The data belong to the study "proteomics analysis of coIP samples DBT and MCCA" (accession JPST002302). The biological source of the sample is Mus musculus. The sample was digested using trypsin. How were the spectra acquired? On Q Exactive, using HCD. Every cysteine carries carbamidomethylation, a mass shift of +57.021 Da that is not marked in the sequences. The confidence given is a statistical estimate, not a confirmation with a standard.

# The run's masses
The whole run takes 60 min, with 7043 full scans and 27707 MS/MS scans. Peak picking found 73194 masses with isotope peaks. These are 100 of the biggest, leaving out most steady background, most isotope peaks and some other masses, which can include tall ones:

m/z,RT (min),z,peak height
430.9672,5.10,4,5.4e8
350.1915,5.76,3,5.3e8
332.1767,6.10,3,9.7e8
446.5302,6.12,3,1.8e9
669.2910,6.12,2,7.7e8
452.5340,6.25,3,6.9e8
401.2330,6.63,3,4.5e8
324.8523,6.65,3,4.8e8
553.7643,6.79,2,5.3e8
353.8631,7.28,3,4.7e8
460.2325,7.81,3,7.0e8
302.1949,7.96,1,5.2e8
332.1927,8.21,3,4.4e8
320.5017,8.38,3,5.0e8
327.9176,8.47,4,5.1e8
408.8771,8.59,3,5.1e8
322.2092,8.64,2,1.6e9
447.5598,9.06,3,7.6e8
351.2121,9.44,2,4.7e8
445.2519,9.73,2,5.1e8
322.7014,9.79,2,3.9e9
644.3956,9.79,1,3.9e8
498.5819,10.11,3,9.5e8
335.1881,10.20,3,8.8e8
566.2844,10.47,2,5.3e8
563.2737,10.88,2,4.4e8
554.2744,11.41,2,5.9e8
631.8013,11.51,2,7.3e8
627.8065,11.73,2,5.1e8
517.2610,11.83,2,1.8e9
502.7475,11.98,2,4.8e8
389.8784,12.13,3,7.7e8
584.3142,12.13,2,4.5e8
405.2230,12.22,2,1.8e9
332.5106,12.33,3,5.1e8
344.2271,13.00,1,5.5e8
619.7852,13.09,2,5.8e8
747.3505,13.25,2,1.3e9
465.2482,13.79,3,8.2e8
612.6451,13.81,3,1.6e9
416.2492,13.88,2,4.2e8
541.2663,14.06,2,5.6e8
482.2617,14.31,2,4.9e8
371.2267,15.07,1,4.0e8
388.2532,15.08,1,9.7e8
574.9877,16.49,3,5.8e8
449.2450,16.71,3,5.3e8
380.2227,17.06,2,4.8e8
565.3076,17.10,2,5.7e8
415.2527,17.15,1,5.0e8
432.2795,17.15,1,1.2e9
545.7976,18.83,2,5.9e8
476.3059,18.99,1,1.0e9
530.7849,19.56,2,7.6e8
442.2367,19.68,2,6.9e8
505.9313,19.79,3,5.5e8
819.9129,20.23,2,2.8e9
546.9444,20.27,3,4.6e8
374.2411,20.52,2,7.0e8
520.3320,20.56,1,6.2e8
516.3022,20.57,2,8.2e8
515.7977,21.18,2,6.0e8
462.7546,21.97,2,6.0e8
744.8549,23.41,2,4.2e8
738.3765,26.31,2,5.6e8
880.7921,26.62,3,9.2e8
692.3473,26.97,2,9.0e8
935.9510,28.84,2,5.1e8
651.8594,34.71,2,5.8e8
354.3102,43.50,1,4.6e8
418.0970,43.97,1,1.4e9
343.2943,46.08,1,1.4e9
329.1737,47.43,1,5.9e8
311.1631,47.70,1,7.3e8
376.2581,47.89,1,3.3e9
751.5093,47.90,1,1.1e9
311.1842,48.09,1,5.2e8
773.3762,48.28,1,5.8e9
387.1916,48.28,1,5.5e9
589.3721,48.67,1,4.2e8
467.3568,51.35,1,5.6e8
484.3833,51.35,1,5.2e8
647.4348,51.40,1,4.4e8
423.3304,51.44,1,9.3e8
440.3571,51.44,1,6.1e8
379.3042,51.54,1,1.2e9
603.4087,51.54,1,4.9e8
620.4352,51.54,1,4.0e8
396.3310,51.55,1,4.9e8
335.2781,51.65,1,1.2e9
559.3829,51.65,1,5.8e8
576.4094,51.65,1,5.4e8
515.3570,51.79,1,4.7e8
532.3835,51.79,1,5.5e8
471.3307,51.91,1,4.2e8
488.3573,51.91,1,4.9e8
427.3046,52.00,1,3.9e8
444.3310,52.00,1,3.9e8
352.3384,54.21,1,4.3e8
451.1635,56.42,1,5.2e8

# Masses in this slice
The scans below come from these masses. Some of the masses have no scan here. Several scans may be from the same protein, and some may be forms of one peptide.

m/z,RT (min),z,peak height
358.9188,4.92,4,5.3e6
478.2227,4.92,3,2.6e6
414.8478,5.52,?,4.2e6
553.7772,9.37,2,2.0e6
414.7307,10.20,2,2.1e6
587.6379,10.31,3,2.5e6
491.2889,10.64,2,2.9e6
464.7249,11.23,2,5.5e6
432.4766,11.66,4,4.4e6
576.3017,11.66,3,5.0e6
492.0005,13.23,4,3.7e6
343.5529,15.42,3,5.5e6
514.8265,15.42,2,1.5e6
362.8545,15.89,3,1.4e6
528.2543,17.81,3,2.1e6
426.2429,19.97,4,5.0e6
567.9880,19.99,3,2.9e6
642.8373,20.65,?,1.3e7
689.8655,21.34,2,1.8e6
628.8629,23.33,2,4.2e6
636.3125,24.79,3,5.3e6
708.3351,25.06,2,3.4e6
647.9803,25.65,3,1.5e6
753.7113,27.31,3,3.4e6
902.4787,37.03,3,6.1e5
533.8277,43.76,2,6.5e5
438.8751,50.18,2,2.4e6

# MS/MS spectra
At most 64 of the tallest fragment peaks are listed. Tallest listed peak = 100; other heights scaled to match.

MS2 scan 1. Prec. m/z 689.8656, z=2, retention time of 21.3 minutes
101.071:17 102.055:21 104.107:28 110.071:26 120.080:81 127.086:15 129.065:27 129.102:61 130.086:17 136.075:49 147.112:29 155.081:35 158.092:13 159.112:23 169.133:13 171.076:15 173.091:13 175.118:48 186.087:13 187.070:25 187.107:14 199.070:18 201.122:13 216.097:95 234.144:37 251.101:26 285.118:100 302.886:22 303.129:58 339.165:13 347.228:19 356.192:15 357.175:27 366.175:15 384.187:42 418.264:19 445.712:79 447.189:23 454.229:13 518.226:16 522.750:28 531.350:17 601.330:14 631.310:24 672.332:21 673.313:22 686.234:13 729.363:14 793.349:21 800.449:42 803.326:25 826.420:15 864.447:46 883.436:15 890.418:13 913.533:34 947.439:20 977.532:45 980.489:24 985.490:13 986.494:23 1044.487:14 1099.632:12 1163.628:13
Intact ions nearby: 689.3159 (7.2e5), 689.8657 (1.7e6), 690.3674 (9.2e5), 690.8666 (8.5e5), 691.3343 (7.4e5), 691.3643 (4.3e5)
Likeliest peptide: TNSVIAM[+15.9949]DLAISK
Match probability: 0.99
Labelled peaks: 285.12: b3-H2O; 216.10: b2; 129.10: y1-H2O; 303.13: b3; 864.45: y8; 977.53: y9; 800.45: y8-CH4SO; 384.19: b4-H2O; 234.14: y2; 913.53: y9-CH4SO; 147.11: y1; 447.19: internal IAM[+15.9949]D; 347.23: y3; 418.26: y4; 199.07: b2-NH3; 531.35: y5; 130.09: y1-NH3; 1163.63: y11; 1099.63: y11-CH4SO

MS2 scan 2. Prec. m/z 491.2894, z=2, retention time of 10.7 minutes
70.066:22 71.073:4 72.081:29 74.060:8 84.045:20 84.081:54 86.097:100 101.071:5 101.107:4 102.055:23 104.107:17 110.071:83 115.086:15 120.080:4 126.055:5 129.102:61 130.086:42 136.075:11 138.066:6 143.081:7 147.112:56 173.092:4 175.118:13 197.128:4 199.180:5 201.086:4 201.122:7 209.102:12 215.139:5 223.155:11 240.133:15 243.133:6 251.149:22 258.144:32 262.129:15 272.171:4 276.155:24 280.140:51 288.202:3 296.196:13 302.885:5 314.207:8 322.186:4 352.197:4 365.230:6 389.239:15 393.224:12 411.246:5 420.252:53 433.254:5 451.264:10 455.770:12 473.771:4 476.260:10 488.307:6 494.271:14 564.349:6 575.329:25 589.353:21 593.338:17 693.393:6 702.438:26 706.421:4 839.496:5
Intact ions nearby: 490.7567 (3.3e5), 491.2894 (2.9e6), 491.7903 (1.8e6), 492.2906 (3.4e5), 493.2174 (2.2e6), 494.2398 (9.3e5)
Likeliest peptide: LHALSLAEK
Match probability: 0.15
Other contenders: LHALSALEK, probability 0.10; none of these, probability 0.75
Labelled peaks (first sequence): 86.10: immonium L/I; 110.07: immonium H; 129.10: y1-H2O; 147.11: y1; 84.08: immonium K-NH3; 130.09: y1-NH3; 258.14: y2-H2O; 276.16: y2; 102.06: immonium E; 251.15: b2; 84.05: immonium E-H2O; 296.20: internal LSL-H2O; 223.16: a2; 314.21: internal LSL; 706.42: b7; 101.11: immonium K; 322.19: b3

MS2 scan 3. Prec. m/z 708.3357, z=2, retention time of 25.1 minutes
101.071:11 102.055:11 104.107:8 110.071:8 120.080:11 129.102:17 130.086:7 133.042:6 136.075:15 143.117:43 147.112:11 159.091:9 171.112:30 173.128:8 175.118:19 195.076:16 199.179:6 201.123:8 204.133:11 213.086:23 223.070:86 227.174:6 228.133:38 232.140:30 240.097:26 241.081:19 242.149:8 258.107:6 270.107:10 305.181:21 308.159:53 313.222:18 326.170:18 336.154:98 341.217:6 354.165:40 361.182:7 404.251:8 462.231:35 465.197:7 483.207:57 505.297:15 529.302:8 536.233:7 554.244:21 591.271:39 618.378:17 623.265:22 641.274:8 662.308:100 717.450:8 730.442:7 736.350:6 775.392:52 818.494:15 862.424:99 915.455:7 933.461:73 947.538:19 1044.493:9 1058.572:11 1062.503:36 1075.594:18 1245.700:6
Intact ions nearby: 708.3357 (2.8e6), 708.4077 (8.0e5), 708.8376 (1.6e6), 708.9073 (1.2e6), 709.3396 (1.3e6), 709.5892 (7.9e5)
Likeliest peptide: not identified
Several fragments fit a peptide of similar m/z: VAGIQETVLTVTGK [z=2] - 147.11: y1; 171.11: b2; 204.13: y2; 228.13: b3; 305.18: y3; 341.22: b4; 404.25: y4; 505.30: y5; 618.38: y6; 717.45: y7; 818.49: y8; 947.54: y9; 1075.59: y10; 1245.70: y12

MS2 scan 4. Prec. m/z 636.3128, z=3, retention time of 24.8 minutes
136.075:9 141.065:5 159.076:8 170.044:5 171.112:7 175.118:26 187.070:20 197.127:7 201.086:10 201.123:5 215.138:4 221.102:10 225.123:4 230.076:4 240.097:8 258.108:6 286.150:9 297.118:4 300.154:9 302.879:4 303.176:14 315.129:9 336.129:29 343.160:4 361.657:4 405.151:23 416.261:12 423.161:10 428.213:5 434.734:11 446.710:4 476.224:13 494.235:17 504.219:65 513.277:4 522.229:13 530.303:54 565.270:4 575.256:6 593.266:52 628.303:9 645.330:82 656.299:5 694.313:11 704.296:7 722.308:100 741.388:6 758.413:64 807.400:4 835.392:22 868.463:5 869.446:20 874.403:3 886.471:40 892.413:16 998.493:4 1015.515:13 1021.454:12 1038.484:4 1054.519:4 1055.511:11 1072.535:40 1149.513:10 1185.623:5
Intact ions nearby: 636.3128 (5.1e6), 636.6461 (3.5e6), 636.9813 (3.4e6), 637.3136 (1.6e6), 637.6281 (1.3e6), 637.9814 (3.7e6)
Likeliest peptide: [+26.0157]-HADSAAELAEQIDNLQR
Match probability: 0.60
Other contenders: none of these, probability 0.40
Labelled peaks: 645.33: y5; 758.41: y6; 530.30: y4; 886.47: y7; 175.12: y1; 187.07: internal AD; 869.45: y7-NH3; 892.41: b9; 303.18: y2; 1015.52: y8; 416.26: y3; 1021.45: b10; 434.73: y7-H2O(2+); 201.09: internal AE; 1149.51: b11; 628.30: y5-NH3; 286.15: y2-NH3; 240.10: internal EQ-H2O; 159.08: internal SA; 575.26: b11(2+); 741.39: y6-NH3; 258.11: internal EQ; 868.46: y7-H2O; 141.07: internal SA-H2O; 230.08: internal DN; 343.16: internal IDN; 446.71: b9(2+); 513.28: y4-NH3; 998.49: y8-NH3; 874.40: b9-H2O

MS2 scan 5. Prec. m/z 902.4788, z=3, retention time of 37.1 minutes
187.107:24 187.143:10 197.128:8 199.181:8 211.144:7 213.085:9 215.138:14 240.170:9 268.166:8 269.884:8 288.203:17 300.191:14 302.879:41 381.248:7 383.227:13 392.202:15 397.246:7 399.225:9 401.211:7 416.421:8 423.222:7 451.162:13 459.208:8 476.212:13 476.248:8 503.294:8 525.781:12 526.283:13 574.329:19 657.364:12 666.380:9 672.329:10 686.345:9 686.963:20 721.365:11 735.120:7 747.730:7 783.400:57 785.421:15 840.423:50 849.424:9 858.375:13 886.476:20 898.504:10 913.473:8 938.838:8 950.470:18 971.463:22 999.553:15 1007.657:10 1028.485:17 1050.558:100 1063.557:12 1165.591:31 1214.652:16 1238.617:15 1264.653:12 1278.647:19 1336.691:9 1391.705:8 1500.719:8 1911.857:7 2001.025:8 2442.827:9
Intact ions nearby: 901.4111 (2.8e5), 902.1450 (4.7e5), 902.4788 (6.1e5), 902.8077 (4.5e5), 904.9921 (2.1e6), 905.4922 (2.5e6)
Likeliest peptide: SVLTQPGAYSPVLISQLTQM[+15.9949]ASQLR selected as M+1
Match probability: 0.85
Other contenders: SVLTQ[+0.9840]PGAYSPVLISQLTQM[+15.9949]ASQLR, probability 0.05
Labelled peaks (first sequence): 187.11: b2; 886.48: y8-CH4SO; 1278.65: y11; 574.33: y5; 950.47: y8; 288.20: y2; 1214.65: y11-CH4SO; 785.42: y7-CH4SO; 999.55: y9-CH4SO; 300.19: b3; 383.23: b4-H2O; 1063.56: y9; 657.36: y6-CH4SO; 721.37: y6; 849.42: y7; 503.29: y4

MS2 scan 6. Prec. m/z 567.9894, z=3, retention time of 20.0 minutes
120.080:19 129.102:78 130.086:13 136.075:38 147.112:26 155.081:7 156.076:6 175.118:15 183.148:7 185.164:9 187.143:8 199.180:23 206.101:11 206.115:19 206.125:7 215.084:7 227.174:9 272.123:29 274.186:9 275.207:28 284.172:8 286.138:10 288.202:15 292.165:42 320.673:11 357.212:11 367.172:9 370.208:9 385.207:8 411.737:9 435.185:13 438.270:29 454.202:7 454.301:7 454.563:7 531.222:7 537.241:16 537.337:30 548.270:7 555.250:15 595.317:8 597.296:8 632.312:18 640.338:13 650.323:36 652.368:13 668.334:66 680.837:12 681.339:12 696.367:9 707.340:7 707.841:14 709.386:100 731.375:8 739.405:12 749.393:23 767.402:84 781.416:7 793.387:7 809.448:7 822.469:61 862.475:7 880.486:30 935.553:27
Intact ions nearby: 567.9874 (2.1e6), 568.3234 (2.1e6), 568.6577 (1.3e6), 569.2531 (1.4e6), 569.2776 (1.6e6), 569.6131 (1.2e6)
Likeliest peptide: ATGHSTLVLIGDVYKK
Match probability: 0.99
Labelled peaks: 709.39: y6; 767.40: b8; 129.10: y1-H2O; 668.33: b7; 822.47: y7; 292.17: internal YK; 136.08: immonium Y; 650.32: b7-H2O; 880.49: b9; 537.34: y4; 438.27: y3; 272.12: internal GDV; 275.21: y2; 935.55: y8; 147.11: y1; 749.39: b8-H2O; 199.18: internal LI-CO; 537.24: b6-H2O; 555.25: b6; 130.09: y1-NH3; 640.34: a7; 435.19: internal GDVY; 652.37: y5; 739.41: a8; 286.14: internal IGD; 411.74: y7(2+); 227.17: internal LI; 367.17: b4; 385.21: internal IGDV; 155.08: b2-H2O; 862.48: b9-H2O; 454.20: b5

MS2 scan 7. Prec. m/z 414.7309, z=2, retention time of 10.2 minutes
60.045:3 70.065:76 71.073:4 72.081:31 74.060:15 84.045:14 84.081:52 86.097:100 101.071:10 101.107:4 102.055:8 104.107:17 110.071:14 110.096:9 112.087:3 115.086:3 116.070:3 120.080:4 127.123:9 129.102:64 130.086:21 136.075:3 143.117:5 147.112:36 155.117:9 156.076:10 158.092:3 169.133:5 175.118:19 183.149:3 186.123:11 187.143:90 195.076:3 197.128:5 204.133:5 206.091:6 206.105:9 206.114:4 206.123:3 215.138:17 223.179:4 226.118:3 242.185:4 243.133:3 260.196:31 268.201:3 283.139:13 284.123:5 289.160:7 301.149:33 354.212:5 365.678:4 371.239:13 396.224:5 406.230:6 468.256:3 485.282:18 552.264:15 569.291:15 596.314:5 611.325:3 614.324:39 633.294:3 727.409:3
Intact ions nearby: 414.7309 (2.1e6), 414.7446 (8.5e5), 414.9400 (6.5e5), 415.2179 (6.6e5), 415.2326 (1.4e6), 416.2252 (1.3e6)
Likeliest peptide: TLENPVR
Match probability: 0.95
Labelled peaks: 86.10: immonium L/I; 187.14: a2; 70.07: immonium P; 614.32: y5; 72.08: immonium V; 175.12: y1; 485.28: y4; 215.14: b2; 74.06: a1; 84.05: immonium E-H2O; 371.24: y3; 102.06: immonium E; 354.21: y3-NH3; 197.13: b2-H2O; 596.31: y5-H2O; 468.26: y4-NH3; 243.13: internal LE; 112.09: immonium R-NH3; 727.41: y6; 158.09: y1-NH3

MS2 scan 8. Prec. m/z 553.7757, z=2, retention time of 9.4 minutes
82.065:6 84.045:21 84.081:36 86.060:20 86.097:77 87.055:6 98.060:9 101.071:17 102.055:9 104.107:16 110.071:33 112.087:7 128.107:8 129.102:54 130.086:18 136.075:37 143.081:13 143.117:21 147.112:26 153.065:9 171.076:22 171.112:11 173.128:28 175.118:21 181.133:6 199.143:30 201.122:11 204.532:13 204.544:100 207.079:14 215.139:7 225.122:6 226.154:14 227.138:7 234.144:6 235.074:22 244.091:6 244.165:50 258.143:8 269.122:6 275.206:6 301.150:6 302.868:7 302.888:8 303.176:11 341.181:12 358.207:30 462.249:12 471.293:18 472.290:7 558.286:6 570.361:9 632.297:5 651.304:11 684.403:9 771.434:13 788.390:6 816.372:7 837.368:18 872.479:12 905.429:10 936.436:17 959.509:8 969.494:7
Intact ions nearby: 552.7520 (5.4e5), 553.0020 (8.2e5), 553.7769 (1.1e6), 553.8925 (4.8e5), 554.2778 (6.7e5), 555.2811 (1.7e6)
Likeliest peptide: M[+15.9949]STSNVLNPK
Match probability: 0.99
Labelled peaks: 86.10: immonium L/I; 129.10: y1-H2O; 244.17: y2; 84.08: immonium K-NH3; 358.21: y3; 147.11: y1; 235.07: b2; 171.08: b2-CH4SO; 471.29: y4; 130.09: y1-NH3; 207.08: a2; 226.15: y2-H2O; 771.43: y7; 872.48: y8; 341.18: y3-NH3; 684.40: y6; 570.36: y5; 959.51: y9; 227.14: y2-NH3; 301.15: internal SNV; 87.06: immonium N

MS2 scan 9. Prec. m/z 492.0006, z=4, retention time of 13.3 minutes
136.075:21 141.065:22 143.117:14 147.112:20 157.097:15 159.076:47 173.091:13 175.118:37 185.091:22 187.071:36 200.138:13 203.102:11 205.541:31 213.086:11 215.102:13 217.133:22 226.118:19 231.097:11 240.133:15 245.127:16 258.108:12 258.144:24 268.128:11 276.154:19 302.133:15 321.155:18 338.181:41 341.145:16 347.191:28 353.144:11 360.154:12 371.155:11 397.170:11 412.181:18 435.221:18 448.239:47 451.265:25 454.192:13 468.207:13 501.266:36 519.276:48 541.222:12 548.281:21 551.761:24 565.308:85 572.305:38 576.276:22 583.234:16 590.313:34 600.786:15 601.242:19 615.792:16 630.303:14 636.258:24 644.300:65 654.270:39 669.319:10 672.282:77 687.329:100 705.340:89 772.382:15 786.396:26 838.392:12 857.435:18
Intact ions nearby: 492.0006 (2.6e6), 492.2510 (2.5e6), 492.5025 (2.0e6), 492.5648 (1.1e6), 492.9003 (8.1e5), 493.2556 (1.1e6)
Likeliest peptide: SPQHFHRPDQGINIYR
Match probability: 0.99
Labelled peaks: 565.31: y4; 644.30: b11(2+); 338.18: y2; 175.12: y1; 451.27: y3; 551.76: b9(2+); 185.09: b2; 548.28: y4-NH3; 136.08: immonium Y; 321.16: y2-NH3; 341.15: internal PDQ; 615.79: b10(2+); 157.10: a2

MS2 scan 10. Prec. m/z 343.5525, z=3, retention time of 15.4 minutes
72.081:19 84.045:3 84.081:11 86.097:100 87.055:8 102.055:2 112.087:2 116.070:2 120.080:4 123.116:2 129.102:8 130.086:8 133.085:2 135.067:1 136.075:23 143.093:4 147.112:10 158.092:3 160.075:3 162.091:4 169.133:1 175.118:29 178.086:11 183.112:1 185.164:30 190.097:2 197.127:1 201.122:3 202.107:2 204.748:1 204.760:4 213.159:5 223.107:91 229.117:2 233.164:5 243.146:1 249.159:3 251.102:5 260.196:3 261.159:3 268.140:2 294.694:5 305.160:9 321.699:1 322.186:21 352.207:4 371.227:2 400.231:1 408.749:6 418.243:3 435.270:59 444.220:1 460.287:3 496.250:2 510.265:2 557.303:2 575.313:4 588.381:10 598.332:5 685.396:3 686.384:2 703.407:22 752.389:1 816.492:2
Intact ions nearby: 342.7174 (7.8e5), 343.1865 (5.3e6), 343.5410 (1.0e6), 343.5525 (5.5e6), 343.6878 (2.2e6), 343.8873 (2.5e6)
Likeliest peptide: LVLDKEAIK
Match probability: 0.85
Other contenders: none of these, probability 0.15
Labelled peaks: 86.10: immonium L/I; 185.16: a2; 703.41: y6; 72.08: immonium V; 84.08: immonium K-NH3; 588.38: y5; 147.11: y1; 130.09: y1-NH3; 408.75: y7(2+); 294.69: y5(2+); 213.16: b2; 352.21: y6(2+); 260.20: y2; 84.05: immonium E-H2O; 460.29: y4; 685.40: y6-H2O; 102.06: immonium E; 816.49: y7; 686.38: y6-NH3; 400.23: y7-NH3(2+)

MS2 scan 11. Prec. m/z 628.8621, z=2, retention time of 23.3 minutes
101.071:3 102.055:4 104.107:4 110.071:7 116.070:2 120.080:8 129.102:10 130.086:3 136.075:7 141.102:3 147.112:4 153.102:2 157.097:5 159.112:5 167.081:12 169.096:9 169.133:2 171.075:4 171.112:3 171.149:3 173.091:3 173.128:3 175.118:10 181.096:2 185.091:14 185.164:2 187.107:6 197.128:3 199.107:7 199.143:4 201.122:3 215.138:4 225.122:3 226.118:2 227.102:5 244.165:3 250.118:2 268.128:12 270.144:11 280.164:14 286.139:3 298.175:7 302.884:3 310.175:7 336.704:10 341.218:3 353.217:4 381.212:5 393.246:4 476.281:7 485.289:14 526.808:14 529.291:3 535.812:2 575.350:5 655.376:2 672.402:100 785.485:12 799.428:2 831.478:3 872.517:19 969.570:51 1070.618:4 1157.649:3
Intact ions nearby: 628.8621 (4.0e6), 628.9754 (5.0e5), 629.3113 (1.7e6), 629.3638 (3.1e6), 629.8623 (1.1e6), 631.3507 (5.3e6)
Likeliest peptide: VSTPSLPVSLTR
Match probability: 0.99
Labelled peaks: 672.40: y6; 969.57: y9; 872.52: y8; 485.29: y9(2+); 185.09: internal PS; 280.16: internal PSL-H2O; 526.81: y10-H2O(2+); 785.49: y7; 268.13: internal STP-H2O; 167.08: internal PS-H2O; 270.14: b3-H2O; 175.12: y1; 336.70: y6(2+); 169.10: b2-H2O; 298.18: internal PSL; 199.11: internal TP; 476.28: y4; 187.11: b2; 575.35: y5; 157.10: internal PS-CO; 159.11: a2; 215.14: internal LT; 393.25: y7(2+); 1070.62: y10; 171.11: internal TP-CO; 201.12: internal SL; 197.13: internal PV; 1157.65: y11; 286.14: internal STP; 173.13: internal SL-CO; 655.38: y6-NH3; 169.13: internal PV-CO; 535.81: y10(2+); 181.10: internal TP-H2O

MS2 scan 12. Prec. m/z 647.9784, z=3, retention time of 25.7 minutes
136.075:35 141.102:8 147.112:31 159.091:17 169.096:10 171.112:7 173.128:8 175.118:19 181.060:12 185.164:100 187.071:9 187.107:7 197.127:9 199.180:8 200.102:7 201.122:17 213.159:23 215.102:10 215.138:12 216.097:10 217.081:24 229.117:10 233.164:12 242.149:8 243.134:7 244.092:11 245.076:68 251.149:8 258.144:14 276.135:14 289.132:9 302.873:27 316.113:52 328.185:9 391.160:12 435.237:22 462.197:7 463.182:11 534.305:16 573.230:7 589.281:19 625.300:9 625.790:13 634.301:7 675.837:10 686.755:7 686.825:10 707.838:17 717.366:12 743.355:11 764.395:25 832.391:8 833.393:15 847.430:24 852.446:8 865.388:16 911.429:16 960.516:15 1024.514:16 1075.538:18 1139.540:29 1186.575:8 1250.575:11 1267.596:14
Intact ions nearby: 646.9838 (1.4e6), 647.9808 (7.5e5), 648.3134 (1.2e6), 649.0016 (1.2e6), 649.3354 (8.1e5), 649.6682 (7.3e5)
Likeliest peptide: LVDEAFQDLM[+15.9949]TEVCKK
Match probability: 0.99
Labelled peaks: 185.16: a2; 316.11: internal DEA; 147.11: y1; 1139.54: y9; 764.40: y6; 847.43: y7-CH4SO; 213.16: b2; 435.24: y3; 1075.54: y9-CH4SO; 707.84: y11(2+); 1024.51: y8; 911.43: y7; 534.31: y4; 865.39: y14(2+); 960.52: y8-CH4SO; 833.39: y14-CH4SO(2+); 1267.60: y10; 625.79: y10-NH3(2+); 391.16: internal FQD; 463.18: internal DEAF; 1250.58: y10-NH3; 743.36: y12(2+); 675.84: y11-CH4SO(2+); 625.30: y10-H2O(2+); 328.19: b3; 462.20: internal AFQD; 634.30: y10(2+)

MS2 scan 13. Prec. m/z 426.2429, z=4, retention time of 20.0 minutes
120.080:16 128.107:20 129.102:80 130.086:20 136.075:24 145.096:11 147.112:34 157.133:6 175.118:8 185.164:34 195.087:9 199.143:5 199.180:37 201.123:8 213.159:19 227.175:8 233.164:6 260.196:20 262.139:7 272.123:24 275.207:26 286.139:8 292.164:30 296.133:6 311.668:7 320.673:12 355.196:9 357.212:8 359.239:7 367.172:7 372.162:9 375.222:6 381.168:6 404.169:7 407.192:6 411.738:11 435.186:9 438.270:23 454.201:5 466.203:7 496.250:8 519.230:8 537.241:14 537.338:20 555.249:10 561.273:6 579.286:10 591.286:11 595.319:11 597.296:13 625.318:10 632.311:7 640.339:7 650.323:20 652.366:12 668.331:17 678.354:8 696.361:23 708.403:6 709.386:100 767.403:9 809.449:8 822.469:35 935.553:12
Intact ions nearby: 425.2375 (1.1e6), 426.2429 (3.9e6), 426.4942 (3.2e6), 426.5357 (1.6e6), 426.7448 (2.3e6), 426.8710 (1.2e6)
Same neutral mass as scan 6, in a different charge state and at about the same time. Recurring here: that scan's y2, y3, y4, y5, y6, y7, y7(2+) and y8.
Likeliest peptide: ATGHSTLVLIGDVYKK
Match probability: 0.99
Labelled peaks: 709.39: y6; 129.10: y1-H2O; 199.18: internal LI-CO; 822.47: y7; 185.16: internal LV-CO; 147.11: y1; 292.16: internal YK; 275.21: y2; 272.12: internal GDV; 136.08: immonium Y; 438.27: y3; 650.32: b7-H2O; 130.09: y1-NH3; 537.34: y4; 213.16: internal LV; 668.33: b7; 537.24: b6-H2O; 652.37: y5; 935.55: y8; 145.10: a2; 411.74: y7(2+); 555.25: b6; 195.09: internal GH; 767.40: b8; 435.19: internal GDVY; 355.20: y6(2+); 286.14: internal IGD; 227.18: internal LI; 367.17: b4; 640.34: a7; 296.13: internal TGH; 454.20: b5

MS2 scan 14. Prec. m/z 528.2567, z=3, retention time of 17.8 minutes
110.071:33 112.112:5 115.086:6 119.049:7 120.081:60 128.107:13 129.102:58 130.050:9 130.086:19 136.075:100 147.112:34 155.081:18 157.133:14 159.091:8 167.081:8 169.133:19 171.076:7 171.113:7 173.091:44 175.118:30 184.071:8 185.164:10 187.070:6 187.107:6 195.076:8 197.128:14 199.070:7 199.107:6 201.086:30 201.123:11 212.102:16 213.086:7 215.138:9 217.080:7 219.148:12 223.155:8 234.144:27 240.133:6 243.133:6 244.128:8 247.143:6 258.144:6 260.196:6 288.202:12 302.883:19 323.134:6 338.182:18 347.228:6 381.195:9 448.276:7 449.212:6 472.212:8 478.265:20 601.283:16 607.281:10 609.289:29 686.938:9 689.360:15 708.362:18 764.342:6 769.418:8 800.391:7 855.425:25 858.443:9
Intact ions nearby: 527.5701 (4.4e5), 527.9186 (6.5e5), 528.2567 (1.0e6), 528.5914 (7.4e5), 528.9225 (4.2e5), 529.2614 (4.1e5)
Likeliest peptide: KDEEVYEPNPFSK selected as M+1
Match probability: 0.90
Labelled peaks: 136.08: immonium Y; 120.08: immonium F; 129.10: y1-H2O; 147.11: y1; 234.14: y2; 478.27: y4; 130.09: y1-NH3; 601.28: b5; 689.36: y6; 244.13: b2; 800.39: y7-H2O; 764.34: b6

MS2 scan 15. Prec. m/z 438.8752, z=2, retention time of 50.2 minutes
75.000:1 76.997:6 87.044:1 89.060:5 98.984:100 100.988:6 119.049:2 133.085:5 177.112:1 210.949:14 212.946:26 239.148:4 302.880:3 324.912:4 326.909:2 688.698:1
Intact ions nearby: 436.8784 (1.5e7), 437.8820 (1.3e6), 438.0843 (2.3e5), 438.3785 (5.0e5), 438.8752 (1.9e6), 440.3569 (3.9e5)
Likeliest peptide: no peptide assigned

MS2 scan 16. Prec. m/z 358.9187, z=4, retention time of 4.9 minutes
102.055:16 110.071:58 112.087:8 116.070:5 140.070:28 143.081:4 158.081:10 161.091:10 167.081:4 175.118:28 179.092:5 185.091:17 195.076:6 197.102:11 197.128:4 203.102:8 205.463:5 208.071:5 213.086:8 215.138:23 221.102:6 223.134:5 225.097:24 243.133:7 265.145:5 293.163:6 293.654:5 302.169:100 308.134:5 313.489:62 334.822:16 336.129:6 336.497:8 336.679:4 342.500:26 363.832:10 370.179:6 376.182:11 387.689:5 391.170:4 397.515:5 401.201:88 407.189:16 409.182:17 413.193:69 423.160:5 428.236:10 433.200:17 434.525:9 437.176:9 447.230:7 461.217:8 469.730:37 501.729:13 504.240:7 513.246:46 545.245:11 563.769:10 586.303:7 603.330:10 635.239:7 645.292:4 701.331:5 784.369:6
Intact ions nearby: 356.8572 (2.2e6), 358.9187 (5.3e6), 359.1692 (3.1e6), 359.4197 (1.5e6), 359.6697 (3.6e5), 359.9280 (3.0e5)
Likeliest peptide: IETSHM[+15.9949]DGTNRR
Match probability: 0.99
Labelled peaks: 302.17: y5(2+); 401.20: y7-CH4SO(2+); 110.07: immonium H; 513.25: y9-CH4SO(2+); 469.73: y8-CH4SO(2+); 175.12: y1; 215.14: a2; 433.20: y7(2+); 102.06: immonium E; 334.82: y8(3+); 501.73: y8(2+); 545.25: y9(2+); 603.33: y5; 363.83: y9(3+); 428.24: y3-NH3; 112.09: immonium R-NH3; 586.30: y5-NH3; 243.13: b2; 293.16: y5-H2O(2+); 223.13: y3(2+); 397.52: y10(3+); 701.33: y6-NH3; 293.65: y5-NH3(2+); 265.15: y4-NH3(2+)

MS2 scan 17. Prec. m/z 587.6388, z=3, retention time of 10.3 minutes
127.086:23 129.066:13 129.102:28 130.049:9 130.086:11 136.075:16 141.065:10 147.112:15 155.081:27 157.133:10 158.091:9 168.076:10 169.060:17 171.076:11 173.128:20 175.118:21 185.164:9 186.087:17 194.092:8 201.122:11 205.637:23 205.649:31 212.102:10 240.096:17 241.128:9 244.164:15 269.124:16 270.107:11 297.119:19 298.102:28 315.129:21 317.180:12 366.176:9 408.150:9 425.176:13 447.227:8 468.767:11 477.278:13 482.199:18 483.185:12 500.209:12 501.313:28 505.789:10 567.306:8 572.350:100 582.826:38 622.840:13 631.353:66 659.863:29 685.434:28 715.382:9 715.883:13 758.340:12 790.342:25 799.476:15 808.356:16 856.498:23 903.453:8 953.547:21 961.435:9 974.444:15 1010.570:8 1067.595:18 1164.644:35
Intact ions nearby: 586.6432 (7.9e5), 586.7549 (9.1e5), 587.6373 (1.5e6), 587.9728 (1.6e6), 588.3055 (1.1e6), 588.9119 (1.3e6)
Likeliest peptide: QGEQGPPGGPGNIATRPK
Match probability: 0.99
Labelled peaks: 572.35: y5; 631.35: y13(2+); 582.83: y12(2+); 1164.64: y12; 659.86: y14(2+); 685.43: y6; 298.10: b3-NH3; 129.10: y1-H2O; 501.31: y4; 155.08: internal GP; 790.34: b9-H2O; 856.50: y8; 127.09: internal GP-CO; 315.13: b3; 953.55: y9; 297.12: b3-H2O; 482.20: b5-H2O; 1067.60: y11; 186.09: b2; 169.06: b2-NH3; 269.12: internal PGN; 808.36: b9; 147.11: y1; 799.48: y7; 244.16: y2; 715.88: y15-NH3(2+) 13C; 425.18: b4-H2O; 622.84: y13-NH3(2+); 477.28: y9(2+); 500.21: b5; 483.19: b5-NH3; 130.09: y1-NH3; 468.77: y9-NH3(2+); 168.08: b2-H2O; 212.10: internal PGG; 505.79: y10(2+); 366.18: internal PGGPG; 158.09: a2; 715.38: y15-NH3(2+); 1010.57: y10

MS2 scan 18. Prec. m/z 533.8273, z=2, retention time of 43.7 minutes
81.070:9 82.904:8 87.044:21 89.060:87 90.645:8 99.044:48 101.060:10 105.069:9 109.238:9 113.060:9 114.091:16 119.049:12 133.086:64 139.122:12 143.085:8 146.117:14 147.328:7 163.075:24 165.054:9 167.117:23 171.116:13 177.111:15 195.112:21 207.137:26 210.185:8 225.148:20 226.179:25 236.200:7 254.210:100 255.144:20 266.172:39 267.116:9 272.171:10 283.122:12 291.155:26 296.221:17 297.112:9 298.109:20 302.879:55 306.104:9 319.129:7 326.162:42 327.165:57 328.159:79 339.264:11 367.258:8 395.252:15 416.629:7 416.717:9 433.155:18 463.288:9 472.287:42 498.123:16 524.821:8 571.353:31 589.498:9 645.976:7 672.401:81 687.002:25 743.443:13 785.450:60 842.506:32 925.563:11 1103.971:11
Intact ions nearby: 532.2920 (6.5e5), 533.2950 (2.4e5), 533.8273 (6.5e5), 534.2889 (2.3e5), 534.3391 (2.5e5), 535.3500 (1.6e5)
Likeliest peptide: unidentified

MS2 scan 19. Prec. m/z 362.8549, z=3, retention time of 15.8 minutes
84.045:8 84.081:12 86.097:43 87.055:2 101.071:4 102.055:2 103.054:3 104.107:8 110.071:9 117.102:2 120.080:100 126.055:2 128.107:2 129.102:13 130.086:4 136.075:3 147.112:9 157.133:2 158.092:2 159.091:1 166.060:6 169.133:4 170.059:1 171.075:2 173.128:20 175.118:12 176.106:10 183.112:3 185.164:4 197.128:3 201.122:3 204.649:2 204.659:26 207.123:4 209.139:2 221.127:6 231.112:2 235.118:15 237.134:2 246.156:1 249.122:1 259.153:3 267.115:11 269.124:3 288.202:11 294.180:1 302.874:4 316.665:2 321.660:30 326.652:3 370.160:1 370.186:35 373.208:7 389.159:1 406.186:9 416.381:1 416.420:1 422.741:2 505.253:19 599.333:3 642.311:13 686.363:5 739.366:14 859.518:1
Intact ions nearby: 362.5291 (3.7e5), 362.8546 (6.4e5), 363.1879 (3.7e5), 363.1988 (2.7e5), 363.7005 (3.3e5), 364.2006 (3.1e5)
Likeliest peptide: FTVPHVCAR
Match probability: 0.99
Labelled peaks: 120.08: immonium F; 370.19: y6(2+); 321.66: y5(2+); 173.13: internal TV-CO; 505.25: y4; 235.12: internal PH; 739.37: y6; 642.31: y5; 175.12: y1; 406.19: y3; 110.07: immonium H; 221.13: a2; 169.13: internal VP-CO; 207.12: internal PH-CO; 201.12: internal TV; 183.11: internal TV-H2O; 197.13: internal VP; 209.14: internal HV-CO; 158.09: y1-NH3; 237.13: internal HV; 231.11: b2-H2O; 249.12: b2; 246.16: y2; 389.16: y3-NH3

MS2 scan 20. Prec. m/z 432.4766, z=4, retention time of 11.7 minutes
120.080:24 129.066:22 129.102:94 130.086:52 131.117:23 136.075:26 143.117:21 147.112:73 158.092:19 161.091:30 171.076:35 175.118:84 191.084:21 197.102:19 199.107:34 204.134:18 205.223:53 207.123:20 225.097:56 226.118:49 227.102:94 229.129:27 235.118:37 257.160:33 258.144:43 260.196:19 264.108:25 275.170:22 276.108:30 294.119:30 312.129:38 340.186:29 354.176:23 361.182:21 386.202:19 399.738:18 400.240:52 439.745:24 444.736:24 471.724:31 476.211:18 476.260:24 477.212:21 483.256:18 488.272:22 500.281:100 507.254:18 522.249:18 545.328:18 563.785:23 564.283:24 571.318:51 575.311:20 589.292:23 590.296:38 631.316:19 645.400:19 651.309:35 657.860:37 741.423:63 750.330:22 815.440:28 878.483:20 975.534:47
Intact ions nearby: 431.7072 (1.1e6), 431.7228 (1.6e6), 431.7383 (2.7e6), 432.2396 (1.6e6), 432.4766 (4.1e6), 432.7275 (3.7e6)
Likeliest peptide: TSSHPEIPHGIAPQQK
Match probability: 0.99
Labelled peaks: 500.28: y4; 129.10: y1-H2O; 147.11: y1; 741.42: y7; 130.09: y1-NH3; 571.32: y5; 975.53: y9; 258.14: y2-NH3; 312.13: internal SSH; 657.86: y12(2+); 171.08: b2-H2O; 257.16: y2-H2O; 161.09: a2; 294.12: internal SSH-H2O; 340.19: internal PEI; 439.75: y8(2+); 476.26: internal PHGIA; 354.18: internal PQQ; 275.17: y2; 488.27: y9(2+); 878.48: y8; 631.32: internal PEIPHG; 522.25: b10(2+); 483.26: y4-NH3

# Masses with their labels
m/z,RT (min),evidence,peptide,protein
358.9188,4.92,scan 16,IETSHM[+15.9949]DGTNRR,Nid1
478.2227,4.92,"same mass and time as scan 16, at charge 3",IETSHM[+15.9949]DGTNRR,Nid1
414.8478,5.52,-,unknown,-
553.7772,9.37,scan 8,M[+15.9949]STSNVLNPK,Mlip
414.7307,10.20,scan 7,TLENPVR,Sec16a
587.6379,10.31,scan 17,QGEQGPPGGPGNIATRPK,Mlip
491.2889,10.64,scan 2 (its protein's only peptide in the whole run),LHALSLAEK (only a guess),"Tigd3, if the peptide is right (rests on one peptide)"
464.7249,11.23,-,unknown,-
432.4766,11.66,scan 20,TSSHPEIPHGIAPQQK,Mlip
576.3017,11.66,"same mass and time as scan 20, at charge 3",TSSHPEIPHGIAPQQK,Mlip
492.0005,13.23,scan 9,SPQHFHRPDQGINIYR,a variant or close relative of Ablim1
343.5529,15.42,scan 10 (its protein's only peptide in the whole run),LVLDKEAIK,Dnah7a (rests on one peptide)
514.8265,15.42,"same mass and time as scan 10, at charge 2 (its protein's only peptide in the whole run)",LVLDKEAIK,Dnah7a (rests on one peptide)
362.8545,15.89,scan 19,FTVPHVCAR,Sec16a
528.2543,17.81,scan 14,KDEEVYEPNPFSK selected as M+1,Mlip
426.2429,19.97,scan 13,ATGHSTLVLIGDVYKK,Myom1
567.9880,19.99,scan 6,ATGHSTLVLIGDVYKK,Myom1
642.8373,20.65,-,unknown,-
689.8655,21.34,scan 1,TNSVIAM[+15.9949]DLAISK,Nid1
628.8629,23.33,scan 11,VSTPSLPVSLTR,Mlip
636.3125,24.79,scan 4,[+26.0157]-HADSAAELAEQIDNLQR (uncertain),"Myh3, if the peptide is right"
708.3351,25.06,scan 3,unknown,-
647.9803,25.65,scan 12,LVDEAFQDLM[+15.9949]TEVCKK,Myom1
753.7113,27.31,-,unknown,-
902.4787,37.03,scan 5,SVLTQPGAYSPVLISQLTQM[+15.9949]ASQLR selected as M+1,Sec16a
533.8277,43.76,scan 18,unknown,-
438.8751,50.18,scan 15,unknown,-

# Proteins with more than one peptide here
- Scans 1 and 16: 2 peptides of Nidogen-1 (Nid1, P10493). These scans cover residues 1088-1099 and 1168-1180 of its 1245 residues.
- Scans 5, 7 and 19: 3 peptides of Protein transport protein Sec16A (Sec16a, E9QAT4). These scans cover residues 1019-1025, 1460-1468 and 1847-1871 of its 2357 residues.
- Scans 6, 12 and 13: 2 peptides of Myomesin-1 (Myom1, Q62234). These scans cover residues 1307-1322 and 1425-1440 of its 1667 residues.
- Scans 8, 11, 14, 17 and 20: 5 peptides of Muscular LMNA-interacting protein (Mlip, Q5FW52). These scans cover residues 139-156, 180-195, 311-320, 680-691 and 856-868 of its 967 residues.